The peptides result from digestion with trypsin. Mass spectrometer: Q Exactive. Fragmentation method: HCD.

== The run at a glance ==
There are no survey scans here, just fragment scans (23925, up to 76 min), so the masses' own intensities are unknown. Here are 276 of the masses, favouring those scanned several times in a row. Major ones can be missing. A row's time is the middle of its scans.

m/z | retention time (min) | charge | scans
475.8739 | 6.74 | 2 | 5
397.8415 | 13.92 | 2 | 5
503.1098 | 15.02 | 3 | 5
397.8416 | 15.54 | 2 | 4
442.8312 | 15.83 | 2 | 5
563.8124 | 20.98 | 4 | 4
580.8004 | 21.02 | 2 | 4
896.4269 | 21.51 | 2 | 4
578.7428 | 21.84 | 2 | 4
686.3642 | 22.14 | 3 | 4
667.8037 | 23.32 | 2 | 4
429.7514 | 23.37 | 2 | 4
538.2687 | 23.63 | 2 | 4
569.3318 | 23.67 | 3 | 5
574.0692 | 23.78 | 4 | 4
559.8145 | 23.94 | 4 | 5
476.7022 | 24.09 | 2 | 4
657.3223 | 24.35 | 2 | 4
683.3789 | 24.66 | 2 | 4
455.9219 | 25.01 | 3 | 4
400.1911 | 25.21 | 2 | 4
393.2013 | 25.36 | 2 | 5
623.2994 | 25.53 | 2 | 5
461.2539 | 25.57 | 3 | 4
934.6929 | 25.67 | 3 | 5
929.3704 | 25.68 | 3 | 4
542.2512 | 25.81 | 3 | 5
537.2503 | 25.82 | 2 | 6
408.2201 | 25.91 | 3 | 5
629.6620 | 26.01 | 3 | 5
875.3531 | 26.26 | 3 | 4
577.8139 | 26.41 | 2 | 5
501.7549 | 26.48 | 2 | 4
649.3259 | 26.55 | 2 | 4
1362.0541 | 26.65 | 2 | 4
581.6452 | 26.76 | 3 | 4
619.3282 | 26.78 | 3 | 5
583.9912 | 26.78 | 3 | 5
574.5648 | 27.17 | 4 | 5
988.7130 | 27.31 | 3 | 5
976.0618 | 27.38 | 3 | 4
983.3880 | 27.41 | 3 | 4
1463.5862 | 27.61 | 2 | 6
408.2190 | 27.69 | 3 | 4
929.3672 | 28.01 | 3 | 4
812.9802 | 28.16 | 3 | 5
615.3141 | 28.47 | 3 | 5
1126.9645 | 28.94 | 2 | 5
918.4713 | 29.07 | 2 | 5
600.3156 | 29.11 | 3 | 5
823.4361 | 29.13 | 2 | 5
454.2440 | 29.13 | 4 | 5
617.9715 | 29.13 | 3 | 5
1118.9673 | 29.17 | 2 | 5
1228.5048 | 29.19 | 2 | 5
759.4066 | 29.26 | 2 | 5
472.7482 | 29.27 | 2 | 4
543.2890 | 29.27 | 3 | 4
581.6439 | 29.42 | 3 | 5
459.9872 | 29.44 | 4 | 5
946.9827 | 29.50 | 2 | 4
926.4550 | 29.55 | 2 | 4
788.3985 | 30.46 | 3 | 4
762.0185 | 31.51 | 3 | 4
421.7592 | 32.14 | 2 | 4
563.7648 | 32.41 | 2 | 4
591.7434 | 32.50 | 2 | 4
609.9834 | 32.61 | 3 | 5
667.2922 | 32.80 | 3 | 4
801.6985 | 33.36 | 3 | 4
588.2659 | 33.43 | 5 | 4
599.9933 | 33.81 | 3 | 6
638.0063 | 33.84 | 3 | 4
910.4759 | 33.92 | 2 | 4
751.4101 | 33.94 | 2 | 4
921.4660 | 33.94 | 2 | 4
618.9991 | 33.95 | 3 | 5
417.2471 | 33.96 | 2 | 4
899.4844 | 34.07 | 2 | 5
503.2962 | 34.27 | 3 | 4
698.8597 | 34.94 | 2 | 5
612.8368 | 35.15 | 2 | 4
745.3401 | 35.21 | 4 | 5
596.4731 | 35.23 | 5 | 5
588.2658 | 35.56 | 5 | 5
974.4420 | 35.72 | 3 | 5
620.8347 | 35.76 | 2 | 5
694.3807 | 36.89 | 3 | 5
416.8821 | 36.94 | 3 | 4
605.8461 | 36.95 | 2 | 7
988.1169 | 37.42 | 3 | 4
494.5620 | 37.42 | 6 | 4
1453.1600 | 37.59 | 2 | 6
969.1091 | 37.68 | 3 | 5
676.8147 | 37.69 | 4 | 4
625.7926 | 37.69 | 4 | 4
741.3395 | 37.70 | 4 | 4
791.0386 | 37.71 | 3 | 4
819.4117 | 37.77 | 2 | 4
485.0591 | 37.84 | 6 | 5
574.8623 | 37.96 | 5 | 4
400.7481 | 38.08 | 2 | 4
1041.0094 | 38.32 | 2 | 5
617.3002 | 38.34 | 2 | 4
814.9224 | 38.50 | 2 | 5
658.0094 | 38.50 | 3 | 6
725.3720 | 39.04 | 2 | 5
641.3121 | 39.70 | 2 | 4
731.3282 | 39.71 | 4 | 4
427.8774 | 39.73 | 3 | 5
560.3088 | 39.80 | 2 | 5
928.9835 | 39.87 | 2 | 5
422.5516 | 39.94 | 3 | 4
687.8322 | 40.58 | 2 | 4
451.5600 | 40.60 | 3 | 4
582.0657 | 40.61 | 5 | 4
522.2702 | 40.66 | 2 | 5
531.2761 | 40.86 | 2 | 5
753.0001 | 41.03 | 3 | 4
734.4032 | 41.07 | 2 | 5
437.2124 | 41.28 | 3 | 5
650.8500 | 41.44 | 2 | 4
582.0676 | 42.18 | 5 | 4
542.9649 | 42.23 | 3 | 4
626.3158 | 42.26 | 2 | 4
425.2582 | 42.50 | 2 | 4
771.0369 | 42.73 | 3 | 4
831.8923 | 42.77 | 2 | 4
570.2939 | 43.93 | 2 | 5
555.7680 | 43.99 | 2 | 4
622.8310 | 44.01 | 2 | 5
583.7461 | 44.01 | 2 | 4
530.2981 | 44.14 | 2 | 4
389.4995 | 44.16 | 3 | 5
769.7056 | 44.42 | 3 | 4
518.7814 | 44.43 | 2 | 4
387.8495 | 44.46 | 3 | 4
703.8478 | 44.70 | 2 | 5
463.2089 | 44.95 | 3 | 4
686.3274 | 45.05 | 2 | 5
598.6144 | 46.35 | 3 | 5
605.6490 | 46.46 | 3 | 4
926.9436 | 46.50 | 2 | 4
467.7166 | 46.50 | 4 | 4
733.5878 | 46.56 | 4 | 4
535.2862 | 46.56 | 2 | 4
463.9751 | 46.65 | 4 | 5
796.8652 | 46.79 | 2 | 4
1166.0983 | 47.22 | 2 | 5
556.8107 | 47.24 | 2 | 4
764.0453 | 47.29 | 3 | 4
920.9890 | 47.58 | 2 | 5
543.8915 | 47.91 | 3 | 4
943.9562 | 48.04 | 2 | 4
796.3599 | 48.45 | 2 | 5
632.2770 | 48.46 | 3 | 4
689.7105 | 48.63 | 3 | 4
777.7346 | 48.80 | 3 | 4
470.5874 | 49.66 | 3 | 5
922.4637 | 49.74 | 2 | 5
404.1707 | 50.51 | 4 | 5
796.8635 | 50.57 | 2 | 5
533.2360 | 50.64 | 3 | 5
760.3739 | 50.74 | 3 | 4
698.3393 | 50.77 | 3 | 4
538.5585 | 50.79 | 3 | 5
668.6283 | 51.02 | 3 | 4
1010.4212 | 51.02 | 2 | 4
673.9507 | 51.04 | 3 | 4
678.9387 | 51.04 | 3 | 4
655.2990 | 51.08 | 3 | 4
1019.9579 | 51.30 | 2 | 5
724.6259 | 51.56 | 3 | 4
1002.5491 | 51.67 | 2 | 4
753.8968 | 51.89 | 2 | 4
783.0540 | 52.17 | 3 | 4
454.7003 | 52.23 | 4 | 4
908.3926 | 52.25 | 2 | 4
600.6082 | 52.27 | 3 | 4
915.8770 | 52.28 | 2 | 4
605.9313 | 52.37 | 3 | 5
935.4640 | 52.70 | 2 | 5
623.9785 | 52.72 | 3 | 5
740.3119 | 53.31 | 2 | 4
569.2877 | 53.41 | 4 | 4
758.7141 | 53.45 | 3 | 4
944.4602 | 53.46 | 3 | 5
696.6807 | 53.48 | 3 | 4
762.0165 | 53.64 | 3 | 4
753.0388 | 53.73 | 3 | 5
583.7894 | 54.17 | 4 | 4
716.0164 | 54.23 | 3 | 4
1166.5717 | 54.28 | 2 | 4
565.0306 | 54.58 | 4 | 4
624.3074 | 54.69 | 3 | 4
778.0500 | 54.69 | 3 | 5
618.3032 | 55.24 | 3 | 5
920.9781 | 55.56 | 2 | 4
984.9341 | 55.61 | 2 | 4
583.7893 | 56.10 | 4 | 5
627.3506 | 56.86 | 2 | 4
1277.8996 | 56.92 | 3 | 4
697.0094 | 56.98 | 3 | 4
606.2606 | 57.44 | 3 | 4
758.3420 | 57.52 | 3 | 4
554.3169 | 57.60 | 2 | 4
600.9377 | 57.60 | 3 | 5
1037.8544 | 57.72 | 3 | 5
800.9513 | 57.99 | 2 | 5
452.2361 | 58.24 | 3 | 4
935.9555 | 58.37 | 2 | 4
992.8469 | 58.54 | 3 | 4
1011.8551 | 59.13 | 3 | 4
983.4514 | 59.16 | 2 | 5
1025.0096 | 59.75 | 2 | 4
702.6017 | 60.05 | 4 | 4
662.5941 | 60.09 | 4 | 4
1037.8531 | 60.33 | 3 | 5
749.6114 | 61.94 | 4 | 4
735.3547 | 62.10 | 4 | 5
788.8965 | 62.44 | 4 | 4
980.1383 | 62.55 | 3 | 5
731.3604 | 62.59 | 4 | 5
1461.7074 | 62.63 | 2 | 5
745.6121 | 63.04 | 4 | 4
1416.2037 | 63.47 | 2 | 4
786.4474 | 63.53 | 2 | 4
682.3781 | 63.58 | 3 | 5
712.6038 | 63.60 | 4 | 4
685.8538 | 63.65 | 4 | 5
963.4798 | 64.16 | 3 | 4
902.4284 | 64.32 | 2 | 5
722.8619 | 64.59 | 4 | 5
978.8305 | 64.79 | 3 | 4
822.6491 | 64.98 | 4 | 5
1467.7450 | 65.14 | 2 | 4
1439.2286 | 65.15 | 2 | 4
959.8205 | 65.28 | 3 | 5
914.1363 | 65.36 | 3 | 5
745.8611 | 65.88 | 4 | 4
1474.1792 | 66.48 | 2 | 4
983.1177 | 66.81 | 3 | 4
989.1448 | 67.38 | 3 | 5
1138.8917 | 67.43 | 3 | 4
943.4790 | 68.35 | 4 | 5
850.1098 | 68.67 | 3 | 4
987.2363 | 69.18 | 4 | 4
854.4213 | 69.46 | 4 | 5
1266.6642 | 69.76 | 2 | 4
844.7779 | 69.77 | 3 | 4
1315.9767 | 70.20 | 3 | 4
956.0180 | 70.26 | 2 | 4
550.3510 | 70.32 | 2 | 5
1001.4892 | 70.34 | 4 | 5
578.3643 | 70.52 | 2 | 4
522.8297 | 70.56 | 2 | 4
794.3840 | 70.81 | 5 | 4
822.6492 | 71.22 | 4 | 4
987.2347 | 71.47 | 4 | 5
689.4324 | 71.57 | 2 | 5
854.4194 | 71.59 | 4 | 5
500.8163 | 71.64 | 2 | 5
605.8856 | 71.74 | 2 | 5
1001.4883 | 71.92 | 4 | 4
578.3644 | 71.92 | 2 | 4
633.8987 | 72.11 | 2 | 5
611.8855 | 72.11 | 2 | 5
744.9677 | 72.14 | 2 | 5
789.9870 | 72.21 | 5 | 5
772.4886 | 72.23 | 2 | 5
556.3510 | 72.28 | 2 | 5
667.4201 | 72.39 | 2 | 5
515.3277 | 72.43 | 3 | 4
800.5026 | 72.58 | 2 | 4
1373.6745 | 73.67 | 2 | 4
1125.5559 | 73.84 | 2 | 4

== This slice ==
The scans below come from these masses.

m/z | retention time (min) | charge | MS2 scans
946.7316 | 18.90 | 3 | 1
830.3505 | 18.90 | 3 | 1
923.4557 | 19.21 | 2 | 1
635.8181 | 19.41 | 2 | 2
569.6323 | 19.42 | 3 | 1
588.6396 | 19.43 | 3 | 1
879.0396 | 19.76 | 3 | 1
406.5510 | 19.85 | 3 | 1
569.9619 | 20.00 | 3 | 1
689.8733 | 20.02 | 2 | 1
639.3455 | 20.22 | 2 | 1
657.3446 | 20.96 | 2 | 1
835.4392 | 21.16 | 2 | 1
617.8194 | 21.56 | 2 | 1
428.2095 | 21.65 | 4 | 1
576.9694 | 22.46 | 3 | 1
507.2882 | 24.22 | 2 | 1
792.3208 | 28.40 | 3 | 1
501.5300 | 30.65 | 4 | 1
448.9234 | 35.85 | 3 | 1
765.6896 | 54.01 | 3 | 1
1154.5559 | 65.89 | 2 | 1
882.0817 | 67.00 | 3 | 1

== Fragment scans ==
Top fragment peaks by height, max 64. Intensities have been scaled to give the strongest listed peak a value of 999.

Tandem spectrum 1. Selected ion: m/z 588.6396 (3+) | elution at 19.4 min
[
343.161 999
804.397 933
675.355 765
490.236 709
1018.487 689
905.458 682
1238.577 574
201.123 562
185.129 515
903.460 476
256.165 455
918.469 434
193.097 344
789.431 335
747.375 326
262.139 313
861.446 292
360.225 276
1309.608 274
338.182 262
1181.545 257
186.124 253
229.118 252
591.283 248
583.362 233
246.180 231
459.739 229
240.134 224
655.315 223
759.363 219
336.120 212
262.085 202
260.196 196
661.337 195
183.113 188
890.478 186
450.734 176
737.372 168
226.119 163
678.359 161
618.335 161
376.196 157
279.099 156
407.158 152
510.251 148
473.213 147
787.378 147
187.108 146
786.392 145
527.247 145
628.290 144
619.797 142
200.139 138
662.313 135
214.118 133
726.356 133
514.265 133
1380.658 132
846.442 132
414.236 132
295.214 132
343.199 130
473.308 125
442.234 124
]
Identified fragments:
183.113: b(2)-NH3
185.129: AL internal
200.139: b(2)
201.123: VE-CO internal
214.118: AAA internal
229.118: VE internal
256.165: ALA internal
279.099: YD internal
295.214: b(3)-H2O
336.120: GYD internal
338.182: y(5)++
376.196: y(3)
407.158: AGYD internal
414.236: VEK(+57.02) internal
473.213: y(4)-NH3
490.236: y(4)
583.362: b(7)
591.283: y(9)++
619.797: y(10)++
655.315: y(11)++
675.355: y(5)
726.356: y(13)++
786.392: y(6)-H2O
787.378: y(6)-NH3
804.397: y(6)
861.446: b(9)
903.460: y(7)
1018.487: y(8)
1181.545: y(9)
1238.577: y(10)
1309.608: y(11)
1380.658: y(12)
Proposed sequence: KALAAAGYDVEK(+57.02)NNSR 75%

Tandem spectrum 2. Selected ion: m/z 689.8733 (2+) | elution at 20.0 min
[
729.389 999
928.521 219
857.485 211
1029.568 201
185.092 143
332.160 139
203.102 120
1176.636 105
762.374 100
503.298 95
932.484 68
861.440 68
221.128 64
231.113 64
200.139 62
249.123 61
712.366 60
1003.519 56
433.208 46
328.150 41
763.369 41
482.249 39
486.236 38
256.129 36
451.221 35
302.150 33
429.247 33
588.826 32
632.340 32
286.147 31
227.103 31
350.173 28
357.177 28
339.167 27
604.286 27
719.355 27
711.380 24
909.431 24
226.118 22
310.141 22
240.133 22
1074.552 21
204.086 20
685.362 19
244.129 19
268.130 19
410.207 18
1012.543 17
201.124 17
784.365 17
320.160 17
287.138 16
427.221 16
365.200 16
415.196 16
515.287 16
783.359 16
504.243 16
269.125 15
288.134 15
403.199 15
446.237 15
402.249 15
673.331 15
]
Identified fragments:
185.092: b(2)-H2O
200.139: AK internal
201.124: TV internal
203.102: b(2)
221.128: TF-CO internal
227.103: PE internal
231.113: TF-H2O internal
249.123: TF internal
286.147: y(2)-NH3
302.150: FTA-H2O internal
310.141: PET-H2O internal
320.160: FTA internal
328.150: PET internal
332.160: b(3)-H2O
350.173: b(3)
365.200: y(6)++
402.249: y(3)
427.221: PETV internal
429.247: y(7)++
433.208: b(4)-H2O
451.221: b(4)
503.298: y(4)
504.243: b(5)-H2O
515.287: y(9)++
588.826: y(10)++
632.340: y(5)
711.380: y(6)-H2O
712.366: y(6)-NH3
729.389: y(6)
857.485: y(7)
928.521: y(8)
1012.543: y(9)-NH3
1029.568: y(9)
1176.636: y(10)
Proposed sequence: TTFTAKPETVQR 99%

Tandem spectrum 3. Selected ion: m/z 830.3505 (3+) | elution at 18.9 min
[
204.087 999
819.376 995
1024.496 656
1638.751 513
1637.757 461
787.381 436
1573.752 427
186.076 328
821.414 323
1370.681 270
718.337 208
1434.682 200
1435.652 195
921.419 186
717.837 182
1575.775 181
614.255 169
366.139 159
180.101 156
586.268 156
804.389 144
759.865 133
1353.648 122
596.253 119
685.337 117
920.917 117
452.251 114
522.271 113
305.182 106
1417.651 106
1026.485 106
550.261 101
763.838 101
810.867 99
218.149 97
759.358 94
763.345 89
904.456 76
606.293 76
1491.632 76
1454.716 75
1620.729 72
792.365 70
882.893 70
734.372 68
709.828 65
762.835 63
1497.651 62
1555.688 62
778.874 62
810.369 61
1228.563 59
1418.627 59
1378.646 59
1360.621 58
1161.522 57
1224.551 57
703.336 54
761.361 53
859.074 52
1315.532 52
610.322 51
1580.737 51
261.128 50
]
Identified fragments:
186.076: oxonium HexNAc-H2O
204.087: oxonium HexNAc
218.149: y(2)
261.128: b(2)
305.182: y(3)
366.139: oxonium HexHexNAc
452.251: y(4)
550.261: b(5)-CH4SO
586.268: a(5)
596.253: b(5)-H2O
610.322: y(6)
614.255: b(5)
717.837: Y0++
718.337: Y0++ 13C
761.361: b(7)-CH4SO
804.389: y(8)-NH3
819.376: Y1++
821.414: y(8)
920.917: Y2++
921.419: Y2++ 13C
1434.682: Y0
1637.757: Y1
1638.751: Y1 13C
Proposed sequence: IM(+15.99)ESHPN(+1054.37)GTFSAK 90%

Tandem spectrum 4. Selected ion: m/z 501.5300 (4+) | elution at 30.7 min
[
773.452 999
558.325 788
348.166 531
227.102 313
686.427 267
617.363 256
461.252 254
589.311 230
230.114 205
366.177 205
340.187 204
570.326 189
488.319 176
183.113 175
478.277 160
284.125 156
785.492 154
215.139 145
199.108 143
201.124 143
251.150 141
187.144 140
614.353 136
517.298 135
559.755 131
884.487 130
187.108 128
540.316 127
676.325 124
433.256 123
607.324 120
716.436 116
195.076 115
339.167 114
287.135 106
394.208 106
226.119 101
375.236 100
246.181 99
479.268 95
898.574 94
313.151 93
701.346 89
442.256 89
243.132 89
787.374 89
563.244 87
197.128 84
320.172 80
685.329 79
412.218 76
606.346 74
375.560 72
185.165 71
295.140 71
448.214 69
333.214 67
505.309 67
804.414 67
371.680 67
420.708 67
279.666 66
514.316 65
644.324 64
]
Identified fragments:
201.124: a(2)
226.119: PGA internal
246.181: y(2)
279.666: y(6)++
284.125: GPE internal
313.151: PGAS internal
333.214: y(3)
340.187: PEL internal
348.166: b(3)-H2O
366.177: b(3)
375.560: y(11)+++
412.218: PGASV internal
461.252: b(4)-H2O
478.277: VHLQ internal
479.268: b(4)
505.309: y(10)-H2O++
514.316: y(10)++
540.316: y(6)-H2O
558.325: y(6)
589.311: b(5)-H2O
607.324: b(5)
686.427: y(7)
785.492: y(8)
804.414: b(7)-H2O
898.574: y(9)
Proposed sequence: EVHLQQSGPELVKPGASVK 99%

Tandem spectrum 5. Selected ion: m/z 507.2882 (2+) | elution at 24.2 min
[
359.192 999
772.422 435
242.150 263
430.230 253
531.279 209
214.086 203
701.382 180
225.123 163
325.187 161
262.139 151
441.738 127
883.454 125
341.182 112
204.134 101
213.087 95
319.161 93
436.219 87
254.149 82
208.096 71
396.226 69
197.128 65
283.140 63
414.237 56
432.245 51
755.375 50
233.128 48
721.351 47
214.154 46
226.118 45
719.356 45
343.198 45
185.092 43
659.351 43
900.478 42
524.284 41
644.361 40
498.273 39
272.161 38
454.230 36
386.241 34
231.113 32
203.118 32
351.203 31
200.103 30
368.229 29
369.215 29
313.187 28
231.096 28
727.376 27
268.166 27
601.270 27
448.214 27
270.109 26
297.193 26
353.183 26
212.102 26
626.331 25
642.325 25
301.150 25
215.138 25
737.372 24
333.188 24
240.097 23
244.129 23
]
Identified fragments:
185.092: PD-CO internal
197.128: LT-H2O internal
200.103: QA internal
213.087: PD internal
214.154: a(2)
215.138: LT internal
225.123: b(2)-NH3
242.150: b(2)
244.129: y(2)-H2O
254.149: GLT-H2O internal
262.139: y(2)
272.161: GLT internal
313.187: b(3)
341.182: y(3)-H2O
343.198: AGLT internal
353.183: b(4)-NH3
359.192: y(3)
430.230: y(4)
441.738: y(9)-H2O++
531.279: y(5)
644.361: y(6)
701.382: y(7)
772.422: y(8)
883.454: y(9)-NH3
900.478: y(9)
Proposed sequence: IQAGLTAPDK 99%

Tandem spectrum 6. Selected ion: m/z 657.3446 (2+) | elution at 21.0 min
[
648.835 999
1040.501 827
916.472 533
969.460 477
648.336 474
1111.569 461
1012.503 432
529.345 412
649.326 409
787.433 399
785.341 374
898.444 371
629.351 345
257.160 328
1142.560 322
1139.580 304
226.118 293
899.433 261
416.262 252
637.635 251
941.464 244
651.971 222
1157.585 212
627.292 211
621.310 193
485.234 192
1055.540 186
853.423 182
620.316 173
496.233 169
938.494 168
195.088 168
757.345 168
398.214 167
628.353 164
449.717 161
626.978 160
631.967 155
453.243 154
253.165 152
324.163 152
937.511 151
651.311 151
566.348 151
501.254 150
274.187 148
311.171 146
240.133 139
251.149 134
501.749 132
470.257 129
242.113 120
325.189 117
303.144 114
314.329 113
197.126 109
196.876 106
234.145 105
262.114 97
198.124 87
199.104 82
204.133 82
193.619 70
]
Identified fragments:
242.113: b(3)
257.160: y(2)-NH3
274.187: y(2)
398.214: b(4)
416.262: y(4)
449.717: b(8)++
485.234: b(9)++
529.345: y(5)
620.316: y(11)-NH3++
648.336: precursor-H2O++
648.835: precursor-NH3++
757.345: a(7)
785.341: b(7)
787.433: y(7)
916.472: y(8)
941.464: a(9)
969.460: b(9)
1012.503: a(10)
1040.501: b(10)
1055.540: y(9)-NH3
1111.569: a(11)
1139.580: b(11)
Proposed sequence: GPSREEELAAVR 99%

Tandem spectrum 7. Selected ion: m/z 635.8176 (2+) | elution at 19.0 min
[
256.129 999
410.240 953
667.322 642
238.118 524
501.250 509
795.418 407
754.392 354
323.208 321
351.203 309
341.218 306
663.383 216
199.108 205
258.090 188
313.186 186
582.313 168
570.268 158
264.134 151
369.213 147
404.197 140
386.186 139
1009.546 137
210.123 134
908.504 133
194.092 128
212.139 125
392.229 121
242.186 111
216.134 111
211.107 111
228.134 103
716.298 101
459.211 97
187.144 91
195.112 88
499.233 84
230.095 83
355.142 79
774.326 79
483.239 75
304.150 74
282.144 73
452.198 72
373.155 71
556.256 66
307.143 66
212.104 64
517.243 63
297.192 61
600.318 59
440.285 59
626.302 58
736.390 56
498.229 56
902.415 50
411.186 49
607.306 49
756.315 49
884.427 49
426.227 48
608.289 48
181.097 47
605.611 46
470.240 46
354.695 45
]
Identified fragments:
228.134: a(3)
238.118: b(3)-H2O
256.129: b(3)
307.143: y(2)
341.218: a(4)
351.203: b(4)-H2O
369.213: b(4)
386.186: y(3)-H2O
404.197: y(3)
440.285: PTIK internal
499.233: y(4)-H2O
517.243: y(4)
607.306: y(10)++
754.392: b(7)
774.326: y(6)
902.415: y(7)
Proposed sequence: GPTIKPC(+57.02)P(+15.99)PC(+57.02)K 65%; GPTIKP(+15.99)C(+57.02)PPC(+57.02)K 5%

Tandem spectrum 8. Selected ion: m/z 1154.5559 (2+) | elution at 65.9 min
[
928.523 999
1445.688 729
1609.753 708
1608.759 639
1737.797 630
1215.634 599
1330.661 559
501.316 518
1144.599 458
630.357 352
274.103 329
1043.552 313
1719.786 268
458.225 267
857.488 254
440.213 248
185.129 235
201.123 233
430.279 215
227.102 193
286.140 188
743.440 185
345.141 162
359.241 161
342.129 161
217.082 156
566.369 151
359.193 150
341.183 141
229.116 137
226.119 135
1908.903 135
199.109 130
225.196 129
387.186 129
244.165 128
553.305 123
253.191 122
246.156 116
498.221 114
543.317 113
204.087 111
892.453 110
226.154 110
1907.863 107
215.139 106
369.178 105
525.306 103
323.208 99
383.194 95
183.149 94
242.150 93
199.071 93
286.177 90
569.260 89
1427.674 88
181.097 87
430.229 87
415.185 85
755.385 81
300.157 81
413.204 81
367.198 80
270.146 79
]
Identified fragments:
185.129: b(2)
199.071: TD-H2O internal
215.139: LT internal
217.082: TD internal
246.156: y(2)
274.103: TDG internal
286.140: DGI internal
286.177: b(3)
300.157: GIE internal
359.241: y(3)
383.194: b(4)-H2O
387.186: LTDG internal
415.185: DGIE internal
430.229: a(5)
430.279: y(4)
440.213: b(5)-H2O
458.225: b(5)
501.316: y(5)
553.305: b(6)-H2O
630.357: y(6)
743.440: y(7)
857.488: y(8)
928.523: y(9)
1043.552: y(10)
1144.599: y(11)
1215.634: y(12)
1330.661: y(13)
1427.674: y(14)-H2O
1445.688: y(14)
1608.759: y(15)
1609.753: y(15) 13C
1719.786: y(16)-H2O
1737.797: y(16)
Proposed sequence: ALTDGIEYDDATDANIEAALAR 99%

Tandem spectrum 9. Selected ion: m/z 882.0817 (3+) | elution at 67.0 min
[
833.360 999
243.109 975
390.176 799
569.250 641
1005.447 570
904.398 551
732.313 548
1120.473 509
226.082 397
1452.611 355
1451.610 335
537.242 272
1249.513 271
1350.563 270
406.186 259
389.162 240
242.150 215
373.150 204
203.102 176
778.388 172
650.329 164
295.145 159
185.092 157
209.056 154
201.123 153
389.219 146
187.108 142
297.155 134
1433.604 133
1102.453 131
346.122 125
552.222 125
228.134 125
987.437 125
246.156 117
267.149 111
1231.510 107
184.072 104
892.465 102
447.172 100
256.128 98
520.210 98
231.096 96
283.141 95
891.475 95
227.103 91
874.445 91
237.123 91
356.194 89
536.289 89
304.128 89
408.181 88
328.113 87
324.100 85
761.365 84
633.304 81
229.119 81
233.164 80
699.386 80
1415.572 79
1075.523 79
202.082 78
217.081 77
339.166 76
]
Identified fragments:
184.072: NS-H2O internal
185.092: TT-H2O internal
187.108: SV internal
201.123: VT internal
202.082: NS internal
203.102: TT internal
217.081: DT internal
226.082: b(2)-H2O
228.134: LN internal
231.096: TE internal
242.150: LQ internal
246.156: y(2)
267.149: FF-CO internal
295.145: FF internal
324.100: YC(+57.02) internal
328.113: TED-H2O internal
346.122: TED internal
356.194: QLN internal
373.150: b(3)-H2O
389.162: y(3)-NH3
389.219: FLQ internal
406.186: y(3)
408.181: y(6)-H2O++
447.172: TTED internal
536.289: QFFL internal
552.222: y(4)-NH3
569.250: y(4)
633.304: b(5)-H2O
732.313: y(5)
761.365: b(6)-H2O
833.360: y(6)
874.445: b(7)-H2O
904.398: y(7)
987.437: y(8)-H2O
1005.447: y(8)
1075.523: b(9)-H2O
1102.453: y(9)-H2O
1120.473: y(9)
1231.510: y(10)-H2O
1249.513: y(10)
1350.563: y(11)
1433.604: y(12)-H2O
1451.610: y(12)
1452.611: y(12) 13C
Proposed sequence: DQFFLQLNSVTTEDTATYYC(+57.02)AR as its M+1 isotope 80%; NQFFLEMNSLTAKDTATYYC(+57.02)AR 10%

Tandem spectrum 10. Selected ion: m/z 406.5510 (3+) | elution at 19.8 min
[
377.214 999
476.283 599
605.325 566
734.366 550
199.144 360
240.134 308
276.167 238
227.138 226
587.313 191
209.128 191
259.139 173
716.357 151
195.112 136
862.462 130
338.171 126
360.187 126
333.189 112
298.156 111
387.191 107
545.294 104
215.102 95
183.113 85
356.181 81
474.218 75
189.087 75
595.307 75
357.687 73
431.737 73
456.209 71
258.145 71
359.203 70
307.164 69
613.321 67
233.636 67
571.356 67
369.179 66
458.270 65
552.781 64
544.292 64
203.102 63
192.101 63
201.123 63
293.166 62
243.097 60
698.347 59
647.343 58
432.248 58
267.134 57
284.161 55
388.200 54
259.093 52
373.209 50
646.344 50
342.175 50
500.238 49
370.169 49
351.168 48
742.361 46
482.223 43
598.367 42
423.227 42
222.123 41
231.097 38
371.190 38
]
Identified fragments:
183.113: VT-H2O internal
199.144: a(2)
201.123: VT internal
203.102: TT internal
209.128: b(2)-H2O
227.138: b(2)
231.097: EE-CO internal
233.636: b(4)-H2O++
240.134: EK-H2O internal
258.145: EK internal
259.093: EE internal
259.139: y(2)-NH3
276.167: y(2)
298.156: b(5)-H2O++
307.164: b(5)++
338.171: b(3)-H2O
356.181: b(3)
359.203: y(3)-H2O
360.187: y(3)-NH3
369.179: EKE-H2O internal
377.214: y(3)
387.191: EKE internal
431.737: y(7)++
458.270: y(4)-H2O
474.218: SEKE internal
476.283: y(4)
587.313: y(5)-H2O
595.307: b(5)-H2O
605.325: y(5)
613.321: b(5)
716.357: y(6)-H2O
734.366: y(6)
742.361: b(6)
862.462: y(7)
Proposed sequence: (+26.02)-ISEKEEVTTR 80%

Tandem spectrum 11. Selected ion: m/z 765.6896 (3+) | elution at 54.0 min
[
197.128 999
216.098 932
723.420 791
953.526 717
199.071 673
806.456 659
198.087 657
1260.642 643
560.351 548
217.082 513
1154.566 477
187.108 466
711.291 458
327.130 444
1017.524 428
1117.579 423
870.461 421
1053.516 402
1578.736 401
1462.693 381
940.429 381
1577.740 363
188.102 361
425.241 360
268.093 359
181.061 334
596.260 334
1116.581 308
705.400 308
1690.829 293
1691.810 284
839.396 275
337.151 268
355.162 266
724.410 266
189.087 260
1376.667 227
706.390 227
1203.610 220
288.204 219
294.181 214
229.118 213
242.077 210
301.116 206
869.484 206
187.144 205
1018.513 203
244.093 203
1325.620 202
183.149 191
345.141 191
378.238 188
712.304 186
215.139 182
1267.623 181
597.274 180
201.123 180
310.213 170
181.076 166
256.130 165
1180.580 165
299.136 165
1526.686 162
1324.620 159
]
Identified fragments:
188.102: a(2)
198.087: b(2)-H2O
199.071: b(2)-NH3
216.098: b(2)
288.204: y(2)
310.213: PVL internal
327.130: b(3)-H2O
345.141: b(3)
425.241: PVLD internal
560.351: y(4)
705.400: y(5)-H2O
706.390: y(5)-NH3
723.420: y(5)
806.456: y(6)-CH4SO
870.461: y(6)
953.526: y(7)-CH4SO
1017.524: y(7)
1116.581: y(8)-CH4SO
1117.579: y(8)-CH4SO 13C
1180.580: y(8)
1203.610: y(9)-CH4SO
1260.642: y(10)-CH4SO
1267.623: y(9)
1324.620: y(10)
1325.620: y(10) 13C
1462.693: y(12)-CH4SO
1526.686: y(12)
Proposed sequence: NTEPVLDSDGSYFM(+15.99)YSK(+57.02)LR 75%

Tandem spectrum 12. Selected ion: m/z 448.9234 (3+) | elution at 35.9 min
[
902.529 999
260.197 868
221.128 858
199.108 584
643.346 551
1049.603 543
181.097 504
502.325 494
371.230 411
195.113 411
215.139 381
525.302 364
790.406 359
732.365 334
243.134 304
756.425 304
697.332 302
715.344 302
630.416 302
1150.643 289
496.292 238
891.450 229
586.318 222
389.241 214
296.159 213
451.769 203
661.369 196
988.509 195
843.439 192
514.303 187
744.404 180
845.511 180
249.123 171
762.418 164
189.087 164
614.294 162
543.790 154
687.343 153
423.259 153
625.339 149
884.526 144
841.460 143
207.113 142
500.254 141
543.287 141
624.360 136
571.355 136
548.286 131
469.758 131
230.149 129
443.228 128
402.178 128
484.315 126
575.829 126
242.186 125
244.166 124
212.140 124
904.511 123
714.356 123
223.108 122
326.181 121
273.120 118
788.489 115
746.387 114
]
Identified fragments:
181.097: PT-H2O internal
195.113: b(2)
199.108: PT internal
212.140: TK-H2O internal
215.139: LE-CO internal
221.128: TF-CO internal
230.149: TK internal
242.186: y(2)-H2O
243.134: LE internal
249.123: TF internal
260.197: y(2)
273.120: GGGT internal
296.159: b(3)
371.230: y(3)-H2O
389.241: y(3)
423.259: y(8)++
443.228: b(4)
451.769: y(9)++
469.758: b(10)-H2O++
484.315: y(4)-H2O
500.254: b(5)
502.325: y(4)
525.302: y(10)++
543.287: b(11)++
543.790: b(11)++ 13C
575.829: y(11)++
614.294: b(7)
624.360: y(12)++
630.416: y(5)
687.343: a(8)
697.332: b(8)-H2O
715.344: b(8)
788.489: y(7)
843.439: b(9)
845.511: y(8)
884.526: y(9)-H2O
902.529: y(9)
1049.603: y(10)
1150.643: y(11)
Proposed sequence: PPTFGGGTKLEIK 99%

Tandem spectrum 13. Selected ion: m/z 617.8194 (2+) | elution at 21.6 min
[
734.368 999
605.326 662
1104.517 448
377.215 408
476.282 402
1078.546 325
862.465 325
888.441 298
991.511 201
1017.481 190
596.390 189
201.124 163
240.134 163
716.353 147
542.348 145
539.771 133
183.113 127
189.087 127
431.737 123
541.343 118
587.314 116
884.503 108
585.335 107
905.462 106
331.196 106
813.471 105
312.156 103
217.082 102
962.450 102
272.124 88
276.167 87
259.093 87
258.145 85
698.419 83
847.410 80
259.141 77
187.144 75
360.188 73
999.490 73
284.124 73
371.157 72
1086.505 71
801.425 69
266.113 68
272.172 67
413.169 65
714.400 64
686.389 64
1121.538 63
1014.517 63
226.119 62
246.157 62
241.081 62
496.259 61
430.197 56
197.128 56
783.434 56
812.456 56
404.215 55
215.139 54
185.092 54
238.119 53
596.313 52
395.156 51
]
Identified fragments: no ion series assigned
Proposed sequence: none found

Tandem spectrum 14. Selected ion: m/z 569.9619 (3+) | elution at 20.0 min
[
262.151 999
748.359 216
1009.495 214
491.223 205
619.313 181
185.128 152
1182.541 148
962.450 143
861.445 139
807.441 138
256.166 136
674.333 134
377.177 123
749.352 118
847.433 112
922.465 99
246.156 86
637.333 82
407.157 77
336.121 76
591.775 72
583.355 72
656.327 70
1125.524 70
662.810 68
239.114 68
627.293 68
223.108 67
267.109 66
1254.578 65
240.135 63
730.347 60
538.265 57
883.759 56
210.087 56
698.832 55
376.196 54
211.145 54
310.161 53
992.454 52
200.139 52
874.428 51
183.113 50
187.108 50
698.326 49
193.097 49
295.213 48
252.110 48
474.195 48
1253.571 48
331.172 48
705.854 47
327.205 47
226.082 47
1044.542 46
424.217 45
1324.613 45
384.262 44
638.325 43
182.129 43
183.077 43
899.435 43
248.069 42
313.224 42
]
Identified fragments:
182.129: b(2)-H2O
183.113: b(2)-NH3
185.128: AL internal
200.139: b(2)
256.166: ALA internal
262.151: y(2)
295.213: b(3)-H2O
310.161: y(5)++
313.224: b(3)
327.205: ALAA internal
336.121: GYD internal
377.177: y(3)
384.262: b(4)
407.157: AGYD internal
424.217: y(7)++
474.195: y(4)-NH3
491.223: y(4)
583.355: b(7)
591.775: y(10)++
619.313: y(5)
627.293: y(11)++
662.810: y(12)++
698.326: y(13)++
698.832: y(13)++ 13C
730.347: y(6)-H2O
748.359: y(6)
847.433: y(7)
861.445: b(9)
962.450: y(8)
1125.524: y(9)
1182.541: y(10)
1253.571: y(11)
1254.578: y(11) 13C
1324.613: y(12)
Proposed sequence: KALAAAGYDVEKNN(+0.98)SR 98%

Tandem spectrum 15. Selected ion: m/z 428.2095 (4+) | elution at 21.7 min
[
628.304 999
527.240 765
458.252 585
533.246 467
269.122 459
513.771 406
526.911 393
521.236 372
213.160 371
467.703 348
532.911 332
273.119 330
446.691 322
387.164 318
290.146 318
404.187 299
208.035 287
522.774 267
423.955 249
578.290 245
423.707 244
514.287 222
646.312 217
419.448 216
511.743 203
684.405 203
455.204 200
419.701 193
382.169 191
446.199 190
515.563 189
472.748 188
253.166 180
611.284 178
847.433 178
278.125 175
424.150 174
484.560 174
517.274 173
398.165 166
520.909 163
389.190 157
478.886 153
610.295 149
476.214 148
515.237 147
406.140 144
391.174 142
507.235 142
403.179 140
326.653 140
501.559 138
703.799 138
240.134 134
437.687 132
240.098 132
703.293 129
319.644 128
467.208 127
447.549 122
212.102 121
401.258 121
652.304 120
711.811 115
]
Identified fragments:
269.122: b(4)++
273.119: y(2)-NH3
290.146: y(2)
387.164: y(3)-NH3
398.165: b(6)++
404.187: y(3)
406.140: QE(+37.95)K-H2O internal
423.707: precursor-H2O++++
423.955: precursor-NH3++++
424.150: QE(+37.95)K internal
446.199: b(7)-NH3++
458.252: y(7)++
513.771: y(8)-H2O++
517.274: y(4)
522.774: y(8)++
532.911: y(12)+++
533.246: y(12)+++ 13C
578.290: y(9)-H2O++
628.304: y(5)-H2O
646.312: y(5)
Proposed sequence: LQEKEELRELNDR with a calcium ion in place of two protons (+37.947 Da); the site is not settled 90%

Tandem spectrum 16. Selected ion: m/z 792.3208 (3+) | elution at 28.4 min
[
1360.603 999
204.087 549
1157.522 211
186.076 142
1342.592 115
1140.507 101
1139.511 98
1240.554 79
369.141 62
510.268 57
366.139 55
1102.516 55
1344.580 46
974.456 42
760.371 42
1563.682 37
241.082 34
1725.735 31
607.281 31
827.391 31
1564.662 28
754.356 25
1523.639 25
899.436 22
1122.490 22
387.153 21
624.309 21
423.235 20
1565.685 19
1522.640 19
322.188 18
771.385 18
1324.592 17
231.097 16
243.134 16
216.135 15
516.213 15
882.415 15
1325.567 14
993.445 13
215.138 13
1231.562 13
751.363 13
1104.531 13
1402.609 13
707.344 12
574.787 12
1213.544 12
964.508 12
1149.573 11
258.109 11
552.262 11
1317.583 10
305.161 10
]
Identified fragments:
231.097: a(2)
241.082: b(2)-H2O
607.281: y(10)++
1213.544: y(10)
1324.592: y(11)-H2O
1325.567: y(11)-NH3
1342.592: y(11)
Proposed sequence: EEEEEEEEEQLNQTLAEMK + a calcium ion in place of two protons (+37.947 Da) (site open) 40%

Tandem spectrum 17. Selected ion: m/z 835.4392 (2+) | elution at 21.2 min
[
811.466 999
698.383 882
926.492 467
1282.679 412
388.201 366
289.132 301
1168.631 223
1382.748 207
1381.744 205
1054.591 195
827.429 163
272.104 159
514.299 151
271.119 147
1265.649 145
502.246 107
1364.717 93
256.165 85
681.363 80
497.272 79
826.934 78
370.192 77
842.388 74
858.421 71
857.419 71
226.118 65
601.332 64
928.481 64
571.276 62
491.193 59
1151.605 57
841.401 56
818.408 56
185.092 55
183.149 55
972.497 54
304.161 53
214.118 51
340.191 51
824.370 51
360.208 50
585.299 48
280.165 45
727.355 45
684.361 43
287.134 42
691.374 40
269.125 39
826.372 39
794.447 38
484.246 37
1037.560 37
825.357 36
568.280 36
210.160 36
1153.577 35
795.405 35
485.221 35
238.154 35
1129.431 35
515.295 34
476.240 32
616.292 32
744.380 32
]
Identified fragments:
185.092: PS internal
214.118: VN internal
271.119: b(2)-H2O
272.104: b(2)-NH3
287.134: y(2)-NH3
289.132: b(2)
304.161: y(2)
360.208: a(3)
370.192: b(3)-H2O
388.201: b(3)
485.221: b(4)-NH3
497.272: y(4)-NH3
502.246: b(4)
514.299: y(4)
601.332: y(5)
616.292: b(5)
681.363: y(6)-NH3
691.374: y(12)++
698.383: y(6)
727.355: b(6)-NH3
744.380: b(6)
794.447: y(7)-NH3
811.466: y(7)
826.934: precursor-NH3++
841.401: b(7)-H2O
842.388: b(7)-NH3
926.492: y(8)
972.497: b(8)
1037.560: y(9)-NH3
1054.591: y(9)
1151.605: y(10)-NH3
1168.631: y(10)
1265.649: y(11)-NH3
1282.679: y(11)
1364.717: y(12)-NH3
1381.744: y(12)
1382.748: y(12) 13C
Proposed sequence: C(+57.02)KVNNKDLPSPIER 99%

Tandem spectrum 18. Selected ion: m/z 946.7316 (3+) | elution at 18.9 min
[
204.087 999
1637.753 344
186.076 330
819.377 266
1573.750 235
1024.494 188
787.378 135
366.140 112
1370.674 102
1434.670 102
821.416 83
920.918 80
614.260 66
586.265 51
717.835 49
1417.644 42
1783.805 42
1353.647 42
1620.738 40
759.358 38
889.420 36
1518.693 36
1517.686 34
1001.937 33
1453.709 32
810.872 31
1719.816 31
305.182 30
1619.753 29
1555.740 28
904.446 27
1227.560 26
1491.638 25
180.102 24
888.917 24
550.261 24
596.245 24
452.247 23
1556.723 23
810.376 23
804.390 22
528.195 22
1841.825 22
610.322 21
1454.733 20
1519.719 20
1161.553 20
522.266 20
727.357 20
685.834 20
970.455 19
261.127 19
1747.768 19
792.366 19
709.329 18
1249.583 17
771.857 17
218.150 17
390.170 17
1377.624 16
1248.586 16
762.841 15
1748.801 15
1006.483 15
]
Identified fragments:
186.076: oxonium HexNAc-H2O
204.087: oxonium HexNAc
218.150: y(2)
261.127: b(2)
305.182: y(3)
366.140: oxonium HexHexNAc
390.170: b(3)
452.247: y(4)
528.195: oxonium Hex2HexNAc
550.261: b(5)-CH4SO
586.265: a(5)
596.245: b(5)-H2O
610.322: y(6)
614.260: b(5)
717.835: Y0++
804.390: y(8)-NH3
819.377: Y1++
821.416: y(8)
920.918: Y2++
1001.937: Y3++
1434.670: Y0
1637.753: Y1
1783.805: Y1+Fuc
Proposed sequence: IM(+15.99)ESHPN(+1403.51)GTFSAK 90%

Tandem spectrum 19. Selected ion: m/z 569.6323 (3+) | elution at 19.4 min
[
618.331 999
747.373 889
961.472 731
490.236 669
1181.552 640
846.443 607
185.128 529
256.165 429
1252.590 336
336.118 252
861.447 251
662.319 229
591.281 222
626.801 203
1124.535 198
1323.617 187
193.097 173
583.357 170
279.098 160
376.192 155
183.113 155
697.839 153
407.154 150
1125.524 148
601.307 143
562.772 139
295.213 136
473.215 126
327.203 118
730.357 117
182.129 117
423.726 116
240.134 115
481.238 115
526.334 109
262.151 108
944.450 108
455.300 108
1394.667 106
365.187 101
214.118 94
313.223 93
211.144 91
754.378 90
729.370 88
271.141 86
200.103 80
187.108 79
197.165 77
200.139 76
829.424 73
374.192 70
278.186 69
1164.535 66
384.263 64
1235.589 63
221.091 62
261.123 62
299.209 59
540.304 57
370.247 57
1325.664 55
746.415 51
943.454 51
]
Against scan 14, this peptide measures about 0.99 Da lighter. The peaks in common include scan 14's b(2), b(3), b(4), b(7), b(9) and y(2). Moved by the same mass: that scan's y(3) to 376.192, y(4) to 490.236, y(5) to 618.331, y(6) to 747.373, y(7) to 846.443.
Identified fragments:
182.129: b(2)-H2O
183.113: b(2)-NH3
185.128: AL internal
193.097: GY-CO internal
200.103: AAG internal
200.139: b(2)
214.118: AAA internal
221.091: GY internal
256.165: ALA internal
262.151: y(2)
271.141: AAAG internal
279.098: YD internal
295.213: b(3)-H2O
313.223: b(3)
327.203: ALAA internal
336.118: GYD internal
365.187: y(6)-H2O++
374.192: y(6)++
376.192: y(3)
384.263: b(4)
407.154: AGYD internal
423.726: y(7)++
455.300: b(5)
473.215: y(4)-NH3
481.238: y(8)++
490.236: y(4)
526.334: b(6)
562.772: y(9)++
583.357: b(7)
591.281: y(10)++
601.307: y(5)-NH3
618.331: y(5)
626.801: y(11)++
662.319: y(12)++
697.839: y(13)++
729.370: y(6)-H2O
746.415: b(8)
747.373: y(6)
754.378: y(14)++
829.424: y(7)-NH3
846.443: y(7)
861.447: b(9)
943.454: y(8)-H2O
944.450: y(8)-NH3
961.472: y(8)
1124.535: y(9)
1164.535: y(10)-NH3
1181.552: y(10)
1252.590: y(11)
1323.617: y(12)
1394.667: y(13)
Proposed sequence: KALAAAGYDVEKNNSR 99%

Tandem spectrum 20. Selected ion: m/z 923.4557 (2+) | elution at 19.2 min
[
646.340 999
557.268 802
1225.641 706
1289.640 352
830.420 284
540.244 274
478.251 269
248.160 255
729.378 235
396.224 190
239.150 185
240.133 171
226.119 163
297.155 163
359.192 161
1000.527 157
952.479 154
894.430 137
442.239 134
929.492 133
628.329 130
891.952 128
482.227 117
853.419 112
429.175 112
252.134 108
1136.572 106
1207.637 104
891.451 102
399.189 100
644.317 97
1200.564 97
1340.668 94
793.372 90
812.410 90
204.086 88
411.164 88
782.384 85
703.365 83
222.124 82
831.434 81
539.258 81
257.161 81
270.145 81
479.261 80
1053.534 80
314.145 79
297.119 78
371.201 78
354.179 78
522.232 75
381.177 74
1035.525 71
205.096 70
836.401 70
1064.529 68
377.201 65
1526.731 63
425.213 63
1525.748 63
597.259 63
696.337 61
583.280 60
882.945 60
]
Identified fragments:
226.119: PQ internal
239.150: b(2)-H2O
240.133: b(2)-NH3
248.160: y(2)
252.134: PAT-H2O internal
257.161: b(2)
270.145: PAT internal
297.155: PQA internal
314.145: QNA internal
354.179: b(3)-NH3
359.192: y(3)-H2O
371.201: b(3)
377.201: y(3)
396.224: PQAV internal
399.189: PATE internal
425.213: b(4)-NH3
429.175: QNAD internal
442.239: b(4)
478.251: y(4)
539.258: b(5)-H2O
540.244: b(5)-NH3
557.268: b(5)
628.329: y(6)-H2O
646.340: y(6)
729.378: y(7)-CH4SO
782.384: b(7)
793.372: y(7)
830.420: y(8)-CH4SO
836.401: b(8)-NH3
853.419: b(8)
891.451: precursor-CH4SO++
891.952: precursor-CH4SO++ 13C
894.430: y(8)
929.492: y(9)-CH4SO
952.479: b(9)
1000.527: y(10)-CH4SO
1035.525: b(10)-H2O
1053.534: b(10)
1064.529: y(10)
1136.572: b(11)-CH4SO
1200.564: b(11)
1225.641: y(12)-CH4SO
1289.640: y(12)
1340.668: y(13)-CH4SO
1525.748: y(15)-CH4SO
Proposed sequence: KQNADPQAVTM(+15.99)PATETK 99%

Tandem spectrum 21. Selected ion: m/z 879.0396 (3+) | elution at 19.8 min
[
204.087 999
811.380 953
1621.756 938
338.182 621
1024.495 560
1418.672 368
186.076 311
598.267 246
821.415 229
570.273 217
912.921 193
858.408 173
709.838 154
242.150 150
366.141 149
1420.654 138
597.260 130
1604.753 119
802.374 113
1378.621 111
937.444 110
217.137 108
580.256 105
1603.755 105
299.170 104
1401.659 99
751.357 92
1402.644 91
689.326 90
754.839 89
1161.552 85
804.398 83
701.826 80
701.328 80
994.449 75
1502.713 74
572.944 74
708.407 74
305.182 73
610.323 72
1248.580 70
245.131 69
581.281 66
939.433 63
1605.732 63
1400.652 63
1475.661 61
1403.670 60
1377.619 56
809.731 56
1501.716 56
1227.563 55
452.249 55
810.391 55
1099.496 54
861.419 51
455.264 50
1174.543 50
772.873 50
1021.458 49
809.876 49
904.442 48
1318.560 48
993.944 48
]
Identified fragments:
186.076: oxonium HexNAc-H2O
204.087: oxonium HexNAc
217.137: a(2)
245.131: b(2)
305.182: y(3)
366.141: oxonium HexHexNAc
452.249: y(4)
570.273: a(5)
580.256: b(5)-H2O
598.267: b(5)
610.323: y(6)
709.838: Y0++
804.398: y(8)-NH3
811.380: Y1++
821.415: y(8)
912.921: Y2++
993.944: Y3++
994.449: Y3++ 13C
1174.543: y(11)
1418.672: Y0
1621.756: Y1
Proposed sequence: IMESHPN(+1216.42)GTFSAK 90%

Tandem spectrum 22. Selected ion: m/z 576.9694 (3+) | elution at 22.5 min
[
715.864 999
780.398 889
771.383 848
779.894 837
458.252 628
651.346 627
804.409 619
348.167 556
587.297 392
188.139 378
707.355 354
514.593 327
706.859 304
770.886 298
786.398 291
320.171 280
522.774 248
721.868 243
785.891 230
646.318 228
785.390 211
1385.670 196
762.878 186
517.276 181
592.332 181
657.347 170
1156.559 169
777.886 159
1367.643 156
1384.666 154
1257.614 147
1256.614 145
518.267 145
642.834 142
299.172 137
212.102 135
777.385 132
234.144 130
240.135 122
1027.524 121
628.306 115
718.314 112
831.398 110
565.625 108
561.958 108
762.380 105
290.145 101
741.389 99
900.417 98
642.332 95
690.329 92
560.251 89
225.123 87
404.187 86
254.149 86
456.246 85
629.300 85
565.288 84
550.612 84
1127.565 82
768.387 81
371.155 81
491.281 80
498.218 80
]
Against scan 15, the neutral mass is about 19.08 Da heavier. The peaks in common include that scan's y(2), y(3), y(4), y(5), y(7)++ and y(8)++.
Identified fragments:
290.145: y(2)
299.172: b(2)
404.187: y(3)
458.252: y(7)++
517.276: y(4)
522.774: y(8)++
587.297: y(9)++
628.306: y(5)-H2O
642.332: y(10)-H2O++
642.834: y(10)-NH3++
646.318: y(5)
651.346: y(10)++
706.859: y(11)-H2O++
707.355: y(11)-NH3++
715.864: y(11)++
770.886: y(12)-H2O++
771.383: y(12)-NH3++
777.886: b(12)++
779.894: y(12)++
780.398: y(12)++ 13C
785.390: y(6)-NH3
1027.524: y(8)-NH3
1156.559: y(9)-NH3
Proposed sequence: (+57.02)-LQEKEELRELNDR 85%

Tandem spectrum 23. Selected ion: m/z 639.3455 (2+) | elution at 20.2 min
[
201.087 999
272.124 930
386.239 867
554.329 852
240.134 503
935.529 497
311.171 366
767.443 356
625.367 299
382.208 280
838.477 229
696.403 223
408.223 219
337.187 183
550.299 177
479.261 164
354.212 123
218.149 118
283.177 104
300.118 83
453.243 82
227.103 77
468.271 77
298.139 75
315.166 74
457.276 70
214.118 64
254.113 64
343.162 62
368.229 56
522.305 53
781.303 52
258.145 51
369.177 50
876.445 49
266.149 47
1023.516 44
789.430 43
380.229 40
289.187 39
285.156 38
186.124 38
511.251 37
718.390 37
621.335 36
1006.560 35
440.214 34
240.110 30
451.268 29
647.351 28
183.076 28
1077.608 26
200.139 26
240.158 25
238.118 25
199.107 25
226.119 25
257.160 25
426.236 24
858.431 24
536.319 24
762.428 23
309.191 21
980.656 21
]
Identified fragments:
183.076: b(2)-H2O
200.139: y(2)-H2O
201.087: b(2)
214.118: AAA internal
218.149: y(2)
240.134: AAP internal
254.113: b(3)-H2O
266.149: PAP internal
272.124: b(3)
285.156: AAAA internal
289.187: y(3)
311.171: AAPA internal
315.166: a(4)
337.187: APAP internal
343.162: b(4)
368.229: y(4)-H2O
369.177: EAAP internal
382.208: PAAAA internal
386.239: y(4)
408.223: PAPAA internal
440.214: b(5)
457.276: y(5)
468.271: y(11)++
479.261: PAAAAP internal
511.251: b(6)
554.329: y(6)
625.367: y(7)
696.403: y(8)
767.443: y(9)
838.477: y(10)
935.529: y(11)
1006.560: y(12)
1077.608: y(13)
Proposed sequence: AEAAPAAAAPAPAAK 99%

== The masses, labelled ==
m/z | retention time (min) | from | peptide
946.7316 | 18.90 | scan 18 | IM(+15.99)ESHPN(+1403.51)GTFSAK
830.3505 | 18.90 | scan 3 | IM(+15.99)ESHPN(+1054.37)GTFSAK
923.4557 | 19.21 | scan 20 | KQNADPQAVTM(+15.99)PATETK
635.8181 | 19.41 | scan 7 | GPTIKPC(+57.02)P(+15.99)PC(+57.02)K (uncertain)
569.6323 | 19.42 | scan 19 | KALAAAGYDVEKNNSR
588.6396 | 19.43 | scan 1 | KALAAAGYDVEK(+57.02)NNSR (uncertain)
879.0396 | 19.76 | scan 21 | IMESHPN(+1216.42)GTFSAK
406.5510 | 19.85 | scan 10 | (+26.02)-ISEKEEVTTR (uncertain)
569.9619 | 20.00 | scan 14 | KALAAAGYDVEKNN(+0.98)SR
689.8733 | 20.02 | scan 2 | TTFTAKPETVQR
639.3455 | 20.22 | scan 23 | AEAAPAAAAPAPAAK
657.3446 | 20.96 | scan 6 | GPSREEELAAVR
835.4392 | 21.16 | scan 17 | C(+57.02)KVNNKDLPSPIER
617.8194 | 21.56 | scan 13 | unknown
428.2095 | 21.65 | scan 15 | LQEKEELRELNDR and a calcium ion in place of two protons (+37.947 Da), position not fixed by the fragments
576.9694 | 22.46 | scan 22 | (+57.02)-LQEKEELRELNDR
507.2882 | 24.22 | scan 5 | IQAGLTAPDK
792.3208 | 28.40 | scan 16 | EEEEEEEEEQLNQTLAEMK and a calcium ion in place of two protons (+37.947 Da), position not fixed by the fragments (only a guess)
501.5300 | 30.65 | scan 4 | EVHLQQSGPELVKPGASVK
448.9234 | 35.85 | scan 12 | PPTFGGGTKLEIK
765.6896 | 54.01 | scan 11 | NTEPVLDSDGSYFM(+15.99)YSK(+57.02)LR (uncertain)
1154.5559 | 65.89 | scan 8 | ALTDGIEYDDATDANIEAALAR
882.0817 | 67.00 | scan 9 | DQFFLQLNSVTTEDTATYYC(+57.02)AR as its M+1 isotope (uncertain)